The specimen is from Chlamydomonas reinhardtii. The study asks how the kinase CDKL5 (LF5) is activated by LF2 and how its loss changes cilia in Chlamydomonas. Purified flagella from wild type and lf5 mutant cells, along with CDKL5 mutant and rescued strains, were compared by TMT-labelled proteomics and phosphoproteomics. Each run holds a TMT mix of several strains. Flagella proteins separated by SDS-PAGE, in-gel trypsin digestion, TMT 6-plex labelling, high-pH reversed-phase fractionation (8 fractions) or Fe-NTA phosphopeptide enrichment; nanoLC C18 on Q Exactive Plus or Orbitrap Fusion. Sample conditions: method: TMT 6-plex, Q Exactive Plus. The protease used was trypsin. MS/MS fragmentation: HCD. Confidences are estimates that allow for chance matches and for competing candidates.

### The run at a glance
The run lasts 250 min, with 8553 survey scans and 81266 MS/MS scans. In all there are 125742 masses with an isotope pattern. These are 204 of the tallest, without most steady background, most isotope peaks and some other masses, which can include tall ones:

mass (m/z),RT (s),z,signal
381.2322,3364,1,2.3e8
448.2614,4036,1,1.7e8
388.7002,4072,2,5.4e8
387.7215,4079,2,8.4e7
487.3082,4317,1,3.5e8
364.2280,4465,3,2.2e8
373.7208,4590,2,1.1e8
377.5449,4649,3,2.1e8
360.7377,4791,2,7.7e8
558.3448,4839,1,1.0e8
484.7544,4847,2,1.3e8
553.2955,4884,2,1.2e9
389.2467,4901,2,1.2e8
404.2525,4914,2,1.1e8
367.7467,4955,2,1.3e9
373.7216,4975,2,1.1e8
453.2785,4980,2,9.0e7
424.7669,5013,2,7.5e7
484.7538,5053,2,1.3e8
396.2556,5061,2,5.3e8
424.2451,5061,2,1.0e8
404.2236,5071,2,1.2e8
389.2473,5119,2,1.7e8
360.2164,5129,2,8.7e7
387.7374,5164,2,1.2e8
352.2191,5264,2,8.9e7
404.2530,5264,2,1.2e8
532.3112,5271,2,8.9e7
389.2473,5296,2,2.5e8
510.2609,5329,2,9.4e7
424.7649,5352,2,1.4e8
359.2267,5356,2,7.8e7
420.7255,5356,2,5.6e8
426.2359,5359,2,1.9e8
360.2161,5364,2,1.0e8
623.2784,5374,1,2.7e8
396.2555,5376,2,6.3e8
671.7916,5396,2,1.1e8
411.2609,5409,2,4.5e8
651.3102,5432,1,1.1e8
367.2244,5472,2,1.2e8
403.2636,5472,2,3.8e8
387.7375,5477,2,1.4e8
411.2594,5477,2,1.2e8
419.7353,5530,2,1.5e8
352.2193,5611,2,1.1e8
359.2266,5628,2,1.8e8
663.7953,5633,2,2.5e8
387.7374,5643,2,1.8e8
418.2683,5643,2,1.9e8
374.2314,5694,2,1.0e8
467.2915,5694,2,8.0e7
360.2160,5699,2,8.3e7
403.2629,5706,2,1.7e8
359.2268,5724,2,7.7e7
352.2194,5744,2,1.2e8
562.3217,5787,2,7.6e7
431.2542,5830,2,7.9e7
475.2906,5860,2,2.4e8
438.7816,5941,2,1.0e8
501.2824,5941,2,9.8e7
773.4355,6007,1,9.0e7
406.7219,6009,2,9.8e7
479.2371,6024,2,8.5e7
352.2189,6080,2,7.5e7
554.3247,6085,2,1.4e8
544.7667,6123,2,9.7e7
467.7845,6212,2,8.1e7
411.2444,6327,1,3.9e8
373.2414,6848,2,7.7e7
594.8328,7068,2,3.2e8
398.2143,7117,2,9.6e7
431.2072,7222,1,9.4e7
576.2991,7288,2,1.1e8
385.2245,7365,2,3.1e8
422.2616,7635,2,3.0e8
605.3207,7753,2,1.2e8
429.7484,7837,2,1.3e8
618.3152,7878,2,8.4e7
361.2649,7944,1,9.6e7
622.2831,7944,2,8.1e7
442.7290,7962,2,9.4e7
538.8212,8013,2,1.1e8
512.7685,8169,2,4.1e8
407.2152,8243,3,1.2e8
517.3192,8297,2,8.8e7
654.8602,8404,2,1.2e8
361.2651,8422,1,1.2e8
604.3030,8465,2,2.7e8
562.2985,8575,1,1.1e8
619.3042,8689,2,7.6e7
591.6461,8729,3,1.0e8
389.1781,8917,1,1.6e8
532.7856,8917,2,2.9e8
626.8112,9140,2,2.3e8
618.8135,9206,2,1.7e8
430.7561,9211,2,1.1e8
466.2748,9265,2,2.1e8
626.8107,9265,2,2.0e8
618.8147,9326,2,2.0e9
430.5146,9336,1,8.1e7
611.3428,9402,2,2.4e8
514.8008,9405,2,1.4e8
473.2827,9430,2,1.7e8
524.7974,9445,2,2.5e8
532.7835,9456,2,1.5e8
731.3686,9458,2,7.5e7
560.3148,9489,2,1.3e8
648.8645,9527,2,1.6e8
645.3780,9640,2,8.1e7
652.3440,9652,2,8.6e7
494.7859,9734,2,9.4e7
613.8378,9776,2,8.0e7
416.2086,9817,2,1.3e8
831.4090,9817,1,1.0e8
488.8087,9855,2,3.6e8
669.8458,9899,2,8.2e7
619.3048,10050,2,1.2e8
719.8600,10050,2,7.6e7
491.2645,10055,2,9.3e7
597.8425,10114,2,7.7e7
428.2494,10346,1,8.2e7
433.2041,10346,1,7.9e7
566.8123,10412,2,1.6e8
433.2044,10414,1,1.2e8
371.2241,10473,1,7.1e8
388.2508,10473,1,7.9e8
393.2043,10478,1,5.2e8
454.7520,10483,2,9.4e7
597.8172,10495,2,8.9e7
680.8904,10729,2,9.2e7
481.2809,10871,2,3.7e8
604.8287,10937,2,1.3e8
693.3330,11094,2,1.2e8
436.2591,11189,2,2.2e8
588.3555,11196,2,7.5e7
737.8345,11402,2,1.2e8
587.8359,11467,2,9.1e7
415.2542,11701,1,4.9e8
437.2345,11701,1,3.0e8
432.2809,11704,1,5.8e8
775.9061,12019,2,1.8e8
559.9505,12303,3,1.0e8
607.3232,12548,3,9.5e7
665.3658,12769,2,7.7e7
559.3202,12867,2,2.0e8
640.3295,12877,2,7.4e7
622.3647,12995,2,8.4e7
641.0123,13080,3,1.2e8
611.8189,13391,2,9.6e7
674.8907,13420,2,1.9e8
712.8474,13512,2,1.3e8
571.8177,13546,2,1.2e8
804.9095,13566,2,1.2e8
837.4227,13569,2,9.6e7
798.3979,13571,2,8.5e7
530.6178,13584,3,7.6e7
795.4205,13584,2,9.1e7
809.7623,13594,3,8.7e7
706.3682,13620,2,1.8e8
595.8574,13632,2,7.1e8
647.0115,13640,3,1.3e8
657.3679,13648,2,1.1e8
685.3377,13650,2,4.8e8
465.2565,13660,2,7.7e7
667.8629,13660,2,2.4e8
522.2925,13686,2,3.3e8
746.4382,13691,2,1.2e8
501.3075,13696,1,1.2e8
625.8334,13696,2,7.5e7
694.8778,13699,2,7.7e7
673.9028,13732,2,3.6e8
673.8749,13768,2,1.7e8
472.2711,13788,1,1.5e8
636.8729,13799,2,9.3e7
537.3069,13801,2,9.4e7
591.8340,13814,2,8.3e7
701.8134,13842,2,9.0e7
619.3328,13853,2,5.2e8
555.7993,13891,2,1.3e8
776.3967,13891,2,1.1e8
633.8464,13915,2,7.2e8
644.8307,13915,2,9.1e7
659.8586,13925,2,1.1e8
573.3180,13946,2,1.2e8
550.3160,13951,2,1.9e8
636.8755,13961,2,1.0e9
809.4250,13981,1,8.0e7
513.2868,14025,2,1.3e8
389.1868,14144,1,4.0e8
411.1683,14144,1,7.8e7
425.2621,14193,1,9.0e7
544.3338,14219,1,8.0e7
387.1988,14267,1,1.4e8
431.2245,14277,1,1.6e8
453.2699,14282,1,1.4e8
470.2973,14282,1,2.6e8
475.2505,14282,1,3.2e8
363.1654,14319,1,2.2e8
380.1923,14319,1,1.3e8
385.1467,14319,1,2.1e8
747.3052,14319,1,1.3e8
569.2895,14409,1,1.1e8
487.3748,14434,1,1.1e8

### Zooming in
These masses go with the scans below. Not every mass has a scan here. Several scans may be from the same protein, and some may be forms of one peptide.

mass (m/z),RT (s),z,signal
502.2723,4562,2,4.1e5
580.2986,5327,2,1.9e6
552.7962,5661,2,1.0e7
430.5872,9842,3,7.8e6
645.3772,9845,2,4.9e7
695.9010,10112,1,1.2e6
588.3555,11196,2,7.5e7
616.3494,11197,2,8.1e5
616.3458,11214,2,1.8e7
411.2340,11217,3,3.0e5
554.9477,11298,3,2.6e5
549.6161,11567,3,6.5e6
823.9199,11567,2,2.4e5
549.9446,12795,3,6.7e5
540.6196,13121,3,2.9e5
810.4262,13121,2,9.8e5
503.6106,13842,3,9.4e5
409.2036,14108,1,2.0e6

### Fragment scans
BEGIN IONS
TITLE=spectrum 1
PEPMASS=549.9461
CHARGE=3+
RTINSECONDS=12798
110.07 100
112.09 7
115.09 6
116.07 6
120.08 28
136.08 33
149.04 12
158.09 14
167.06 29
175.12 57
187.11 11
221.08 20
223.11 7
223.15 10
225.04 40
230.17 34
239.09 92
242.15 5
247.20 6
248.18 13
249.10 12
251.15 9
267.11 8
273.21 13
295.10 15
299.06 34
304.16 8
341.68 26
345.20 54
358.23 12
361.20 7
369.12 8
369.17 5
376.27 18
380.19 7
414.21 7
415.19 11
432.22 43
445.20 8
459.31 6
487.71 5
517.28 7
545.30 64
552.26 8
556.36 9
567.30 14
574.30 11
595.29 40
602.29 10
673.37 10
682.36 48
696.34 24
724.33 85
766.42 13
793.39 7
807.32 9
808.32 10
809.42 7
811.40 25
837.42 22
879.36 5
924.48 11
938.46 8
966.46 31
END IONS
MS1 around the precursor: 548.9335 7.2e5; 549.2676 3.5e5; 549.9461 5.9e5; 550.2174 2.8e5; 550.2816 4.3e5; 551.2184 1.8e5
Proposed sequence: [TMT6plex]-N[Deamidated]SYELEHLQER [firm, 99%]
Fragment assignments: {"immonium H": 110.07, "immonium R-NH3": 112.09, "immonium Y": 136.08, "y1-NH3": 158.09, "y1": 175.12, "internal HL-CO": 223.15, "cleaved tag": 230.17, "internal LQ": 242.15, "internal EH-H2O": 249.10, "internal HL": 251.15, "internal EH": 267.11, "y2": 304.16, "y5++": 341.68, "b1": 345.20, "internal LEH": 380.19, "y3-NH3": 415.19, "y4": 545.30, "b7++": 552.26, "a3": 567.30, "b3": 595.29, "y5": 682.36, "a4": 696.34, "b4": 724.33, "y6-H2O": 793.39, "a5": 809.42, "y6": 811.40, "b5": 837.42, "y7": 924.48, "a6": 938.46, "b6": 966.46}

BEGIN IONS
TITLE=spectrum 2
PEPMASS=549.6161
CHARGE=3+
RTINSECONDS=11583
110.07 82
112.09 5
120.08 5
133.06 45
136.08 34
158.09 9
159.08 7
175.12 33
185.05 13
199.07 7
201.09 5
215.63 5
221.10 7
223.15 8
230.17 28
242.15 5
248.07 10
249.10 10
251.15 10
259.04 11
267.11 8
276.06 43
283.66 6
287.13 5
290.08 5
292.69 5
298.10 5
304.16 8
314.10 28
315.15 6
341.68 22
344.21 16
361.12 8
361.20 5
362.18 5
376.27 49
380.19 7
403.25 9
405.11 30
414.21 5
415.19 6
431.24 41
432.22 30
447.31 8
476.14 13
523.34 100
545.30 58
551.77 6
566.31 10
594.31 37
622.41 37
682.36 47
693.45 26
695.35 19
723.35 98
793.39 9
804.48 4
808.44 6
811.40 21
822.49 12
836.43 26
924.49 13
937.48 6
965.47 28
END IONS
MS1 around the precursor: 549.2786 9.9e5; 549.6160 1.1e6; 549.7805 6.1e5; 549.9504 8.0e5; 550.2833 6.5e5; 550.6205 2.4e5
Compared with scan 1, this peptide measures about 0.99 Da lighter. The peaks in common include that scan's y1, y2, y4, y5, y5++, y6 and y7. Shifted by that mass: scan 1's b1 to 344.21, b3 to 594.31, b4 to 723.35, b5 to 836.43, b6 to 965.47.
Proposed sequence: [TMT6plex]-NSYELEHLQER [firm, 99%]
Fragment assignments: {"immonium H": 110.07, "immonium R-NH3": 112.09, "immonium Y": 136.08, "y1-NH3": 158.09, "y1": 175.12, "internal HL-CO": 223.15, "cleaved tag": 230.17, "internal LQ": 242.15, "internal EH-H2O": 249.10, "internal HL": 251.15, "internal EH": 267.11, "y2-NH3": 287.13, "y2": 304.16, "y5++": 341.68, "b1": 344.21, "internal LEH-H2O": 362.18, "internal LEH": 380.19, "a2": 403.25, "y3-H2O": 414.21, "y3-NH3": 415.19, "b2": 431.24, "y3": 432.22, "y4": 545.30, "b7++": 551.77, "a3": 566.31, "b3": 594.31, "y5": 682.36, "a4": 695.35, "b4": 723.35, "y6-H2O": 793.39, "a5": 808.44, "y6": 811.40, "b5": 836.43, "y7": 924.49, "a6": 937.48, "b6": 965.47}

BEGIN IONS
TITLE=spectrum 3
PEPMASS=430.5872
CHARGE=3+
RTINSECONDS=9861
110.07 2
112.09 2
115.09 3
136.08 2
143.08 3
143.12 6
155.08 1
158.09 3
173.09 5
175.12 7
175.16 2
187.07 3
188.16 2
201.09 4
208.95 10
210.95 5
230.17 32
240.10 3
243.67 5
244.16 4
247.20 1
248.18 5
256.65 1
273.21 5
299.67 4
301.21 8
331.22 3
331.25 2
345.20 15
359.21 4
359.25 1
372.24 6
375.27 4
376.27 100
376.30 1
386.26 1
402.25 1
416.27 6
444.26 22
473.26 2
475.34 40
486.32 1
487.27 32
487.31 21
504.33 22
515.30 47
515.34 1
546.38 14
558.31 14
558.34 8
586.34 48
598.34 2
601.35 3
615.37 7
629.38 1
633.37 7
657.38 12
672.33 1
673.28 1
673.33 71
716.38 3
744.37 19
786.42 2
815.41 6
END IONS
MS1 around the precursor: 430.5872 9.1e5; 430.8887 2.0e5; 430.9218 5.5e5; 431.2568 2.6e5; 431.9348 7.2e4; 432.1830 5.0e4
Proposed sequence: [TMT6plex]-AADADAAVK[TMT6plex] [firm, 99%]
Fragment assignments: {"internal AA-CO": 115.09, "internal AA": 143.08, "internal AD": 187.07, "cleaved tag": 230.17, "a1": 273.21, "b1": 301.21, "y1-NH3": 359.25, "b2": 372.24, "y1": 376.27, "y2": 475.34, "b3": 487.27, "y3": 546.38, "b4": 558.31, "b5": 673.33, "a6": 716.38, "b6": 744.37, "b7": 815.41}
Looks chimeric with: [TMT6plex]-DVAAAEQK[TMT6plex], charge 3, m/z 430.59; its peaks: b2 444.26, y2 504.33, b3 515.30, b4 586.34, y3 633.37, b5 657.38, b6 786.42

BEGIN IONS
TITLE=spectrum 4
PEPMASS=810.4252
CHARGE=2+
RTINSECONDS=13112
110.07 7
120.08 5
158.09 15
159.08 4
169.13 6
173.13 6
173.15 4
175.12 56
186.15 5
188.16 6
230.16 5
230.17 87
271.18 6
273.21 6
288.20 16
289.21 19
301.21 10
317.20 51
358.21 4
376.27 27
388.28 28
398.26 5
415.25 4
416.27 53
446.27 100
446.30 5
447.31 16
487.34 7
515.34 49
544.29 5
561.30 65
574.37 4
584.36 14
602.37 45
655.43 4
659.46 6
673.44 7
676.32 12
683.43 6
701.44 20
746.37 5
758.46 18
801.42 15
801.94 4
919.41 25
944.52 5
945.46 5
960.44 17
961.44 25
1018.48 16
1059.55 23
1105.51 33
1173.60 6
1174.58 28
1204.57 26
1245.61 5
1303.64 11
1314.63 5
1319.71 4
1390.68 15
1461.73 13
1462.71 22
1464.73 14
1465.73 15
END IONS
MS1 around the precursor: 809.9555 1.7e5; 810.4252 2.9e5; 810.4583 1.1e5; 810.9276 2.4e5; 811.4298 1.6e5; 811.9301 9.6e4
Proposed sequence: [TMT6plex]-SVVSVGGEDDASLR [firm, 99%]
Fragment assignments: {"y1-NH3": 158.09, "internal AS": 159.08, "y1": 175.12, "cleaved tag": 230.17, "y2-NH3": 271.18, "y2": 288.20, "a1": 289.21, "b1": 317.20, "y3-NH3": 358.21, "a2": 388.28, "b2-H2O": 398.26, "b2": 416.27, "y4": 446.27, "a3": 487.34, "b3": 515.34, "y5": 561.30, "a4": 574.37, "b4-H2O": 584.36, "b4": 602.37, "a5": 673.44, "y6": 676.32, "b5-H2O": 683.43, "b5": 701.44, "b6": 758.46, "parent-H2O++": 801.42, "y9": 919.41, "b8": 944.52, "y10": 1018.48, "b9": 1059.55, "y11": 1105.51, "b10": 1174.58, "y12": 1204.57, "b11": 1245.61, "y13": 1303.64, "b12-H2O": 1314.63}

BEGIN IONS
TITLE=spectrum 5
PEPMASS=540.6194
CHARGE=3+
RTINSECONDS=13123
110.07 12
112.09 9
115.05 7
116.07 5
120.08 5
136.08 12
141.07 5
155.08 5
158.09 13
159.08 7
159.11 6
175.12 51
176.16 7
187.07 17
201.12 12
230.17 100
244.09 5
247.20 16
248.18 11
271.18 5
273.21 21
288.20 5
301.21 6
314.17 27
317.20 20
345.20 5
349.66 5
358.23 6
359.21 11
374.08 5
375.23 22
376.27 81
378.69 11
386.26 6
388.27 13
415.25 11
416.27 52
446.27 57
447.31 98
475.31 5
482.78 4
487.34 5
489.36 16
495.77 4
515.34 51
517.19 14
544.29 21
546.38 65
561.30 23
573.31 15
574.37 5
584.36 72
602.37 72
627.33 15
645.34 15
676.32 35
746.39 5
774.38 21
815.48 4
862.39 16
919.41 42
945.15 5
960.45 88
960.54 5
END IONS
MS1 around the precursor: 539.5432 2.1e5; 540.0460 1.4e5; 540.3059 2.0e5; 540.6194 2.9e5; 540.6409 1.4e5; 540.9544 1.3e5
The same neutral mass as scan 4, in a different charge state and at about the same time. The peaks in common include scan 4's b3, b4, y1, y2, y4, y5, y6 and y9.
Proposed sequence: [TMT6plex]-SVVSVGGEDDASLR [firm, 99%]
Fragment assignments: {"immonium R-NH3": 112.09, "internal GG": 115.05, "internal AS-H2O": 141.07, "y1-NH3": 158.09, "internal AS": 159.08, "y1": 175.12, "internal GE": 187.07, "internal SL": 201.12, "cleaved tag": 230.17, "internal GGE": 244.09, "y2-NH3": 271.18, "y2": 288.20, "b1": 317.20, "y3": 375.23, "a2": 388.27, "b2": 416.27, "y4": 446.27, "a3": 487.34, "b3": 515.34, "y5": 561.30, "a4": 574.37, "b4-H2O": 584.36, "b4": 602.37, "y6": 676.32, "b7": 815.48, "y8": 862.39, "y9": 919.41}

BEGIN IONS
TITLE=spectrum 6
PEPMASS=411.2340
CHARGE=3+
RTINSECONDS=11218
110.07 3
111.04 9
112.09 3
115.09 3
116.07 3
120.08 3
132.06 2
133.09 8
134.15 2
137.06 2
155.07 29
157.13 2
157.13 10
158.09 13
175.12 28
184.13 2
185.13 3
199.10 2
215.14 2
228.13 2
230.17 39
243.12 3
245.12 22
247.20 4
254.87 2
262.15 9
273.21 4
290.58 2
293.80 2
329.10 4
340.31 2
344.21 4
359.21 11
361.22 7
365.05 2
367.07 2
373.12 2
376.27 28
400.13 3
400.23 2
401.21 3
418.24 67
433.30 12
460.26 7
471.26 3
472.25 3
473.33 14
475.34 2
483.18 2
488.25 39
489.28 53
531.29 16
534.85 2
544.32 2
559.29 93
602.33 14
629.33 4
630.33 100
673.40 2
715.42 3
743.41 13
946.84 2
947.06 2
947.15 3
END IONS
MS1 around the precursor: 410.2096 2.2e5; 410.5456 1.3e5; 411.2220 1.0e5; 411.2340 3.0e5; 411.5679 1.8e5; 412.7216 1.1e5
Proposed sequence: [TMT6plex]-EEAALAGVSR [firm, 99%]
Fragment assignments: {"immonium R-NH3": 112.09, "internal AL-CO": 157.13, "y1-NH3": 158.09, "y1": 175.12, "internal AL": 185.13, "internal AGV": 228.13, "cleaved tag": 230.17, "y2-NH3": 245.12, "y2": 262.15, "b1": 359.21, "y3": 361.22, "y4-H2O": 400.23, "y4-NH3": 401.21, "y4": 418.24, "a2": 460.26, "y5-H2O": 471.26, "y5-NH3": 472.25, "b2": 488.25, "y5": 489.28, "a3": 531.29, "b3": 559.29, "a4": 602.33, "b4": 630.33, "y7": 673.40, "a5": 715.42, "b5": 743.41}

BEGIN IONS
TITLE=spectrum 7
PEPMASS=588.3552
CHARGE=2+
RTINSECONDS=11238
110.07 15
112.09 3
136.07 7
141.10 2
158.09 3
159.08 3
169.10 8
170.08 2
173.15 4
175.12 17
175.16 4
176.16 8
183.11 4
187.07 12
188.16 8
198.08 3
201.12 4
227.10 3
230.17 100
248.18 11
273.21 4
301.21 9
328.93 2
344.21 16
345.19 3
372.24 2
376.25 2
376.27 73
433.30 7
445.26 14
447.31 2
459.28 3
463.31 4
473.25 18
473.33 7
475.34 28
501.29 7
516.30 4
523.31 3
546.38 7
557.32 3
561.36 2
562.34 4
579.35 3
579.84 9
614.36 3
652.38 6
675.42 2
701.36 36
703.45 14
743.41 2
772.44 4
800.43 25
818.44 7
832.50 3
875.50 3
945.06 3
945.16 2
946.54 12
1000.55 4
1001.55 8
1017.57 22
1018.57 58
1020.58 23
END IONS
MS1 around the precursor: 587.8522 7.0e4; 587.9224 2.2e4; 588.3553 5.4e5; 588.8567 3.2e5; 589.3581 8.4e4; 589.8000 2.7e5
Proposed sequence: [TMT6plex]-AAELEGK[TMT6plex] [tentative, 50%]; else [TMT6plex]-AAEEIGK[TMT6plex] [speculative, 25%]; else another sequence or form [speculative, 25%]
More than one sequence is compatible with the scan.
Fragment assignments for the first candidate: {"cleaved tag": 230.17, "a1": 273.21, "b1": 301.21, "b2": 372.24, "y1": 376.27, "y2": 433.30, "b3": 501.29, "y3": 562.34, "parent-H2O++": 579.35, "parent-NH3++": 579.84, "b4": 614.36, "y4": 675.42, "b5": 743.41, "a6": 772.44, "b6": 800.43, "y6": 875.50}

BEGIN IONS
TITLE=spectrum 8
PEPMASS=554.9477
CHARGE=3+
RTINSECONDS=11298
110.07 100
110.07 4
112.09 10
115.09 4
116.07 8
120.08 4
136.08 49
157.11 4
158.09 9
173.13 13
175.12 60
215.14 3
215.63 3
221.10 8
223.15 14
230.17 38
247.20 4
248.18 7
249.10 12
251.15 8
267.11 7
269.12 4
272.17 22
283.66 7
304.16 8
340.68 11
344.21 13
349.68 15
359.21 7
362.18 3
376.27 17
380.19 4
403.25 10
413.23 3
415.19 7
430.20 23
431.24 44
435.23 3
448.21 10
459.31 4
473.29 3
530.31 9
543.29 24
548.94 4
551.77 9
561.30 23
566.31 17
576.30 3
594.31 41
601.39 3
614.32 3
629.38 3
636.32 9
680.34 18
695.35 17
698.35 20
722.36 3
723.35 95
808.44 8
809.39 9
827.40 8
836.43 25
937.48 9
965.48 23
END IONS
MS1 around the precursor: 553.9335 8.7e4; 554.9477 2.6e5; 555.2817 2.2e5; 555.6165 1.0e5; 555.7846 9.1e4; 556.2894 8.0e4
Proposed sequence: unassigned

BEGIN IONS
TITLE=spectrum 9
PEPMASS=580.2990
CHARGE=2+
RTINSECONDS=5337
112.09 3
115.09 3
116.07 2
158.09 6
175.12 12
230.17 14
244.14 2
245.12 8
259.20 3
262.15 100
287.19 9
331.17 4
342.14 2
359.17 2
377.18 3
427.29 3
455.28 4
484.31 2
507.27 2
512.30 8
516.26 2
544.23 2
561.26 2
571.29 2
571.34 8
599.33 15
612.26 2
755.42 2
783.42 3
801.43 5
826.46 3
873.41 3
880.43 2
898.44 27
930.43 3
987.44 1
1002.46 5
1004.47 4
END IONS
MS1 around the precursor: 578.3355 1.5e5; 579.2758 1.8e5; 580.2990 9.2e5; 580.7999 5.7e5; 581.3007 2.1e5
Proposed sequence: [TMT6plex]-GPAGSPSN[Deamidated]SR [firm, 99%]
Fragment assignments: {"immonium R-NH3": 112.09, "y1-NH3": 158.09, "y1": 175.12, "cleaved tag": 230.17, "y2-H2O": 244.14, "y2-NH3": 245.12, "a1": 259.20, "y2": 262.15, "b1": 287.19, "y3-H2O": 359.17, "y3": 377.18, "a3": 427.29, "b3": 455.28, "a4": 484.31, "b4": 512.30, "y5-NH3": 544.23, "y5": 561.26, "parent-H2O++": 571.29, "a5": 571.34, "b5": 599.33, "a7": 755.42, "b7": 783.42, "y9": 873.41, "b8-H2O": 880.43, "b8": 898.44}

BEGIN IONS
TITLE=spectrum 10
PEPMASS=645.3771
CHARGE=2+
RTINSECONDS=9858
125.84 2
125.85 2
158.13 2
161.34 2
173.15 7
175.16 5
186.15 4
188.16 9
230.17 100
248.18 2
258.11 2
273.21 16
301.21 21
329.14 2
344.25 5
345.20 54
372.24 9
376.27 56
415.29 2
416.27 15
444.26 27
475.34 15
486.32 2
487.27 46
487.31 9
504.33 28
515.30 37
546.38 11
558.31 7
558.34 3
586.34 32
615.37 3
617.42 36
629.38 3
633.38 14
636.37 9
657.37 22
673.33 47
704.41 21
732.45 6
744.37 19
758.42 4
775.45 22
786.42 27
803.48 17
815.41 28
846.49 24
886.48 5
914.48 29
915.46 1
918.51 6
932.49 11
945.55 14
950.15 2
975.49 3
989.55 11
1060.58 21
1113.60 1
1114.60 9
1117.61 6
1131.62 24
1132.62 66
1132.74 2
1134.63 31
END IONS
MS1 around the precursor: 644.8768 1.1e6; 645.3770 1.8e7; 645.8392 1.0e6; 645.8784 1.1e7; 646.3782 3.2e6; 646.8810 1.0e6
The same neutral mass as scan 3, in a different charge state and at about the same time. The peaks in common include scan 3's b3, b4, b5, b6, b7, y1, y2 and y3.
Proposed sequence: [TMT6plex]-AADADAAVK[TMT6plex] [firm, 99%]
Fragment assignments: {"cleaved tag": 230.17, "internal ADA": 258.11, "a1": 273.21, "b1": 301.21, "internal ADAA": 329.14, "a2": 344.25, "b2": 372.24, "y1": 376.27, "y2": 475.34, "b3": 487.27, "y3": 546.38, "b4": 558.31, "y4": 617.42, "parent-H2O++": 636.37, "b5": 673.33, "y5": 732.45, "b6": 744.37, "y6": 803.48, "b7": 815.41, "a8": 886.48, "b8": 914.48, "y7": 918.51, "y8": 989.55}
Looks chimeric with: [TMT6plex]-DVAAAEQK[TMT6plex], charge 2, m/z 645.38; its peaks: b2 444.26, y2 504.33, b3 515.30, b4 586.34, y3 633.38, b5 657.37, y4 704.41, y5 775.45, b6 786.42, y6 846.49, y7 945.55

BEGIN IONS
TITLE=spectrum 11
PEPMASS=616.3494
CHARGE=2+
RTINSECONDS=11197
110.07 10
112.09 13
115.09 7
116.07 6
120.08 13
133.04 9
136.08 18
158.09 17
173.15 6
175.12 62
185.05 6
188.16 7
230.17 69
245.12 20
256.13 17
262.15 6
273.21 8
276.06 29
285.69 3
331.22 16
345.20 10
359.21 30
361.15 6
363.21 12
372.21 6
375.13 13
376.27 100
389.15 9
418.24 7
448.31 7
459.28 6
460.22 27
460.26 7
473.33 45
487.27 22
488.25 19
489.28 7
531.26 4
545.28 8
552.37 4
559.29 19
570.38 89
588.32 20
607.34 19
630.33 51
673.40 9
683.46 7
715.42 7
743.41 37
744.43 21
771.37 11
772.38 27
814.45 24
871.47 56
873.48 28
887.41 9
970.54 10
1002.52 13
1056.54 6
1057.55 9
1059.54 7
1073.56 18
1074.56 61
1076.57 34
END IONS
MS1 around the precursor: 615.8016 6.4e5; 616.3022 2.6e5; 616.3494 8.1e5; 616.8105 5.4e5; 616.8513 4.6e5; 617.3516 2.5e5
Same neutral mass as scan 6, at another charge and at about the same time. Recurring here: scan 6's b3, b4, b5, y1, y2, y4, y5 and y7.
Proposed sequence: [TMT6plex]-EEAALAGVSR [good, 90%]
Fragment assignments: {"immonium R-NH3": 112.09, "y1-NH3": 158.09, "y1": 175.12, "cleaved tag": 230.17, "y2-NH3": 245.12, "y2": 262.15, "a1": 331.22, "b1": 359.21, "y4": 418.24, "a2": 460.26, "b2": 488.25, "y5": 489.28, "b3": 559.29, "parent-H2O++": 607.34, "b4": 630.33, "y7": 673.40, "a5": 715.42, "b5": 743.41, "y8": 744.43, "b6": 814.45, "b7": 871.47, "y9": 873.48, "b8": 970.54}

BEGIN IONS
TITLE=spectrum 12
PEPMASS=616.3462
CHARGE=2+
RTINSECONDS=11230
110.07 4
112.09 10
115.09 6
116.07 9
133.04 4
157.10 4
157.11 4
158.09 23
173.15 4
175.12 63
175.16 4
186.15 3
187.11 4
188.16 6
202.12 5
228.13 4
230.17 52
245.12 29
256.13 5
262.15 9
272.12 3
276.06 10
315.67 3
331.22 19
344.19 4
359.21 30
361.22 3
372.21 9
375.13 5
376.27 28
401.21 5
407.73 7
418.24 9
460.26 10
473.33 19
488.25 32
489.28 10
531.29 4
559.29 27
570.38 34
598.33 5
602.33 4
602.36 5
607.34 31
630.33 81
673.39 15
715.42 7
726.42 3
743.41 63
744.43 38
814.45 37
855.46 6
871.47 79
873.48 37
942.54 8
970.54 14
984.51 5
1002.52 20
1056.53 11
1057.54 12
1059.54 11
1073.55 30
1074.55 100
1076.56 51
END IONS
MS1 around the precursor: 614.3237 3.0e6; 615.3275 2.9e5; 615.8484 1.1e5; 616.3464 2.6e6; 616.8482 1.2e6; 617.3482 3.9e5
Same neutral mass as scan 6, in a different charge state and at about the same time. The peaks in common include that scan's b4, b5, y1, y2, y3, y4, y5 and y7.
Proposed sequence: [TMT6plex]-EEAALAGVSR [firm, 99%]
Fragment assignments: {"immonium R-NH3": 112.09, "internal GV": 157.10, "y1-H2O": 157.11, "y1-NH3": 158.09, "y1": 175.12, "internal VS": 187.11, "internal AGV": 228.13, "cleaved tag": 230.17, "y2-NH3": 245.12, "y2": 262.15, "internal EAA": 272.12, "a1": 331.22, "y3-NH3": 344.19, "b1": 359.21, "y3": 361.22, "y4-NH3": 401.21, "y4": 418.24, "a2": 460.26, "b2": 488.25, "y5": 489.28, "a3": 531.29, "b3": 559.29, "y6": 602.36, "parent-H2O++": 607.34, "b4": 630.33, "y7": 673.39, "a5": 715.42, "y8-H2O": 726.42, "b5": 743.41, "y8": 744.43, "b6": 814.45, "y9-H2O": 855.46, "b7": 871.47, "y9": 873.48, "a8": 942.54, "b8": 970.54}

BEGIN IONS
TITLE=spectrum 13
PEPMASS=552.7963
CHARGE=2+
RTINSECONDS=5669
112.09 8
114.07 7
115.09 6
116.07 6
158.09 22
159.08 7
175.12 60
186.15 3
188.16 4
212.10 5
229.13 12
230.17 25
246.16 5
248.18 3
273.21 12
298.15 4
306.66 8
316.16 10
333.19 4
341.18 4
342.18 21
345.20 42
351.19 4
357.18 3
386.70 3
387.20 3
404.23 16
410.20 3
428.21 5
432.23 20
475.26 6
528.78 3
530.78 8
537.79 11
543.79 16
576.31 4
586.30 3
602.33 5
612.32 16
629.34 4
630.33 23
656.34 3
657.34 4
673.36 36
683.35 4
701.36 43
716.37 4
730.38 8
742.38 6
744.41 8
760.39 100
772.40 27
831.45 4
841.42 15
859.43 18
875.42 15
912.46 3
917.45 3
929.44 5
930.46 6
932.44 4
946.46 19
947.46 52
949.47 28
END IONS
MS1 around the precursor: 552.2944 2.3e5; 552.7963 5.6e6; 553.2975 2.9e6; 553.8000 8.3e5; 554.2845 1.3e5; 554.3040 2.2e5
Proposed sequence: [TMT6plex]-DSPTAASAR [firm, 99%]
Fragment assignments: {"immonium R-NH3": 112.09, "y1-NH3": 158.09, "internal AS": 159.08, "y1": 175.12, "y2-NH3": 229.13, "cleaved tag": 230.17, "y2": 246.16, "y3-NH3": 316.16, "y3": 333.19, "internal PTAA": 341.18, "b1": 345.20, "internal SPTA": 357.18, "y4-NH3": 387.20, "a2": 404.23, "internal PTAAS": 428.21, "b2": 432.23, "y5": 475.26, "parent-H2O++": 543.79, "y6": 576.31, "a4": 602.33, "b4-H2O": 612.32, "b4": 630.33, "y7-NH3": 656.34, "y7": 673.36, "b5-H2O": 683.35, "b5": 701.36, "y8-H2O": 742.38, "a6": 744.41, "y8": 760.39, "b6": 772.40, "b7-H2O": 841.42, "b7": 859.43, "b8-H2O": 912.46}

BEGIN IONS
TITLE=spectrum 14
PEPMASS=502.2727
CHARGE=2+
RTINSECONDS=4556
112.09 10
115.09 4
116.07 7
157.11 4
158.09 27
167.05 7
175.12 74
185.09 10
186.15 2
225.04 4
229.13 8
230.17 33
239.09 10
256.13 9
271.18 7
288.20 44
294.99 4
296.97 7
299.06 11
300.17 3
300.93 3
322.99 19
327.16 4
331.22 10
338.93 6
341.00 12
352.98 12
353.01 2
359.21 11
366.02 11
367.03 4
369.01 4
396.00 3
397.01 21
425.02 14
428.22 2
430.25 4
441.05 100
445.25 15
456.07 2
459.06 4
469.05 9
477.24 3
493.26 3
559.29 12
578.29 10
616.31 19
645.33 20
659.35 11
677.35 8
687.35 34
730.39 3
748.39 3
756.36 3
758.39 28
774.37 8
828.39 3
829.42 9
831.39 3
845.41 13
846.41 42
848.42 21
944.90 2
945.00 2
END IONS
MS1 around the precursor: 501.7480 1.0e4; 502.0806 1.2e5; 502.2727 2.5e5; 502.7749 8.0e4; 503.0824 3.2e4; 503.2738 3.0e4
Proposed sequence: [TMT6plex]-EAEGAAAR [good, 90%]
Fragment assignments: {"immonium R-NH3": 112.09, "y1-H2O": 157.11, "y1-NH3": 158.09, "y1": 175.12, "y2-NH3": 229.13, "cleaved tag": 230.17, "y3-NH3": 300.17, "a1": 331.22, "b1": 359.21, "y5-NH3": 428.22, "b2": 430.25, "y5": 445.25, "parent-H2O++": 493.26, "b3": 559.29, "b4": 616.31, "y7": 645.33, "a5": 659.35, "b5": 687.35, "a6": 730.39, "b6": 758.39, "b7": 829.42}

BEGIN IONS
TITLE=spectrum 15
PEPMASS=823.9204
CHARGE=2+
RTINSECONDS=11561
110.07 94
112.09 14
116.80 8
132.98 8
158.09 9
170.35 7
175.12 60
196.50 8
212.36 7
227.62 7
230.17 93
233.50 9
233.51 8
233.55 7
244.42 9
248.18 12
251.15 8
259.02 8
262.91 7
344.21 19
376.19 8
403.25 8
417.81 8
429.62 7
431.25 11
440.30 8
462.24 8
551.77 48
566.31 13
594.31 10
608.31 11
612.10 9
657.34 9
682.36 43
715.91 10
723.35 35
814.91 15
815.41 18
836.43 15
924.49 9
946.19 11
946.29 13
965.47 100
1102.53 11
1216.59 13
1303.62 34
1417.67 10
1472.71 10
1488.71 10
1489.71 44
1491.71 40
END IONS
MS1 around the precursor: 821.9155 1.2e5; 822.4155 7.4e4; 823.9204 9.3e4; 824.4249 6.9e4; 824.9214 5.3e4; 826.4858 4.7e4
The same neutral mass as scan 2, in a different charge state and at about the same time. Recurring here: scan 2's b3, b4, b5, b6, b7++, y1, y5 and y7.
Proposed sequence: [TMT6plex]-NSYELEHLQER [firm, 99%]
Fragment assignments: {"immonium H": 110.07, "immonium R-NH3": 112.09, "y1-NH3": 158.09, "y1": 175.12, "cleaved tag": 230.17, "internal HL": 251.15, "b1": 344.21, "a2": 403.25, "b2": 431.25, "b7++": 551.77, "a3": 566.31, "b3": 594.31, "b8++": 608.31, "y5": 682.36, "b4": 723.35, "parent-H2O++": 814.91, "parent-NH3++": 815.41, "b5": 836.43, "y7": 924.49, "b6": 965.47, "b7": 1102.53, "y9": 1216.59, "y10": 1303.62, "b10": 1472.71}

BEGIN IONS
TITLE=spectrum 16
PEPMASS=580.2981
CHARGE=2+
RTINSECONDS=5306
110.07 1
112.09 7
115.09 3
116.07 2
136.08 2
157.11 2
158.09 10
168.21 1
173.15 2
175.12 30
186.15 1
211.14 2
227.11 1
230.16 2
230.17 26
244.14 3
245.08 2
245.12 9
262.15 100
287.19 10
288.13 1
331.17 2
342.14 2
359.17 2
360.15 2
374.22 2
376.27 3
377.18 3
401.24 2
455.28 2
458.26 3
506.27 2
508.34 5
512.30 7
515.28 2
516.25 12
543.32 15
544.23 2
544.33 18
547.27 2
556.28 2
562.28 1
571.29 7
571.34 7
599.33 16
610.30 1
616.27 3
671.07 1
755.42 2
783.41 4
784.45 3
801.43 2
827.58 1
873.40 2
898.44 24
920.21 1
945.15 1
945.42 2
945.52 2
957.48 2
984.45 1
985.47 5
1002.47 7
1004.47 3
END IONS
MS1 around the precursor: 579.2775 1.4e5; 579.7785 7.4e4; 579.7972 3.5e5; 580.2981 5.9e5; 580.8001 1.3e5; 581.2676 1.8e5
Same precursor as scan 9. The peaks in common include that scan's b3, b4, b5, b8, y1, y2, y3 and y9.
Proposed sequence: [TMT6plex]-GPAGSPSN[Deamidated]SR [firm, 99%]
Fragment assignments: {"immonium R-NH3": 112.09, "y1-H2O": 157.11, "y1-NH3": 158.09, "y1": 175.12, "cleaved tag": 230.17, "y2-H2O": 244.14, "y2-NH3": 245.12, "y2": 262.15, "b1": 287.19, "y3-H2O": 359.17, "y3-NH3": 360.15, "y3": 377.18, "b3": 455.28, "b4": 512.30, "y5-NH3": 544.23, "parent-H2O++": 571.29, "a5": 571.34, "b5": 599.33, "y9": 873.40, "b8": 898.44, "a9": 957.48, "b9": 985.47}

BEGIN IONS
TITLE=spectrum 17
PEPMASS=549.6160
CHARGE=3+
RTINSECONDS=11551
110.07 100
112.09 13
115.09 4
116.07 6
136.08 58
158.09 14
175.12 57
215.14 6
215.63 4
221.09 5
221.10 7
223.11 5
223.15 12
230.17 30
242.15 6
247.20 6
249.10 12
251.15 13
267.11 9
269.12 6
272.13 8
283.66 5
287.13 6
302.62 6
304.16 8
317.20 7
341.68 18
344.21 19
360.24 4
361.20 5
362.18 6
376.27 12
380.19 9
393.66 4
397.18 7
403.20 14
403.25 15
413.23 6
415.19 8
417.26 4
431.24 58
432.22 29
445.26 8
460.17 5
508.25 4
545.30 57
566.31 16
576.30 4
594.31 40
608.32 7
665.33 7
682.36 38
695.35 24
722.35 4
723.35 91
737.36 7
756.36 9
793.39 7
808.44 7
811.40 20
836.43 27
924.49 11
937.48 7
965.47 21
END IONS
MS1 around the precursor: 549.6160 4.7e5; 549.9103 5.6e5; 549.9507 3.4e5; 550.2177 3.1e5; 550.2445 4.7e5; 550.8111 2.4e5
Same neutral mass as scan 15, in a different charge state and at about the same time. Shared peaks include scan 15's b2, b3, b4, b5, b6, y1, y5 and y7.
Proposed sequence: [TMT6plex]-NSYELEHLQER [firm, 99%]
Fragment assignments: {"immonium H": 110.07, "immonium R-NH3": 112.09, "immonium Y": 136.08, "y1-NH3": 158.09, "y1": 175.12, "internal HL-CO": 223.15, "cleaved tag": 230.17, "internal LQ": 242.15, "internal EH-H2O": 249.10, "internal HL": 251.15, "internal EH": 267.11, "y2-NH3": 287.13, "y2": 304.16, "y5++": 341.68, "b1": 344.21, "internal LEH-H2O": 362.18, "internal LEH": 380.19, "a2": 403.25, "b2-H2O": 413.23, "y3-NH3": 415.19, "b2": 431.24, "y3": 432.22, "internal EHLQ": 508.25, "y4": 545.30, "a3": 566.31, "b3-H2O": 576.30, "b3": 594.31, "y5-NH3": 665.33, "y5": 682.36, "a4": 695.35, "b4": 723.35, "y6-H2O": 793.39, "a5": 808.44, "y6": 811.40, "b5": 836.43, "y7": 924.49, "a6": 937.48, "b6": 965.47}

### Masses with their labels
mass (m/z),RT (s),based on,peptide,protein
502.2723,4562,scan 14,[TMT6plex]-EAEGAAAR,Uncharacterized protein (A0A2K3DGY1)
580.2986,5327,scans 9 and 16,[TMT6plex]-GPAGSPSN[Deamidated]SR,Uncharacterized protein (A0A2K3DGY1)
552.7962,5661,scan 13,[TMT6plex]-DSPTAASAR,Uncharacterized protein (A0A2K3DGY1)
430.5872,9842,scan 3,[TMT6plex]-AADADAAVK[TMT6plex],Uncharacterized protein (A0A2K3DGY1)
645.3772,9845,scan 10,[TMT6plex]-AADADAAVK[TMT6plex],Uncharacterized protein (A0A2K3DGY1)
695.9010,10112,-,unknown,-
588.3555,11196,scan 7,[TMT6plex]-AAELEGK[TMT6plex] (only a guess),"Uncharacterized protein (A0A2K3DGY1), if the peptide is right"
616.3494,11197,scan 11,[TMT6plex]-EEAALAGVSR,Uncharacterized protein (A0A2K3DGY1)
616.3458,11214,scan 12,[TMT6plex]-EEAALAGVSR,Uncharacterized protein (A0A2K3DGY1)
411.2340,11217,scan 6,[TMT6plex]-EEAALAGVSR,Uncharacterized protein (A0A2K3DGY1)
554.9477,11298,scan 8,unknown,-
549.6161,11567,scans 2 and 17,[TMT6plex]-NSYELEHLQER,Uncharacterized protein (A0A2K3DGY1)
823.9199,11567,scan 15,[TMT6plex]-NSYELEHLQER,Uncharacterized protein (A0A2K3DGY1)
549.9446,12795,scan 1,[TMT6plex]-N[Deamidated]SYELEHLQER,Uncharacterized protein (A0A2K3DGY1)
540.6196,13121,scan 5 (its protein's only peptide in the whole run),[TMT6plex]-SVVSVGGEDDASLR,Angio-associated migratory cell protein (A8IL73) (rests on one peptide)
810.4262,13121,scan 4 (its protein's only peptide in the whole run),[TMT6plex]-SVVSVGGEDDASLR,Angio-associated migratory cell protein (A8IL73) (rests on one peptide)
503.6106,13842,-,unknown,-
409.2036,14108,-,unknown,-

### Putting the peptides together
- Scans 1, 2, 3, 6, 9, 10, 11, 12, 13, 14, 15, 16 and 17: 6 peptides of Uncharacterized protein (CHLRE_08g367250v5, A0A2K3DGY1). These scans cover residues 45-53, 365-375, 411-419, 437-444, 623-632 and 660-669 of its 1631 residues. Scan 7 may belong here too.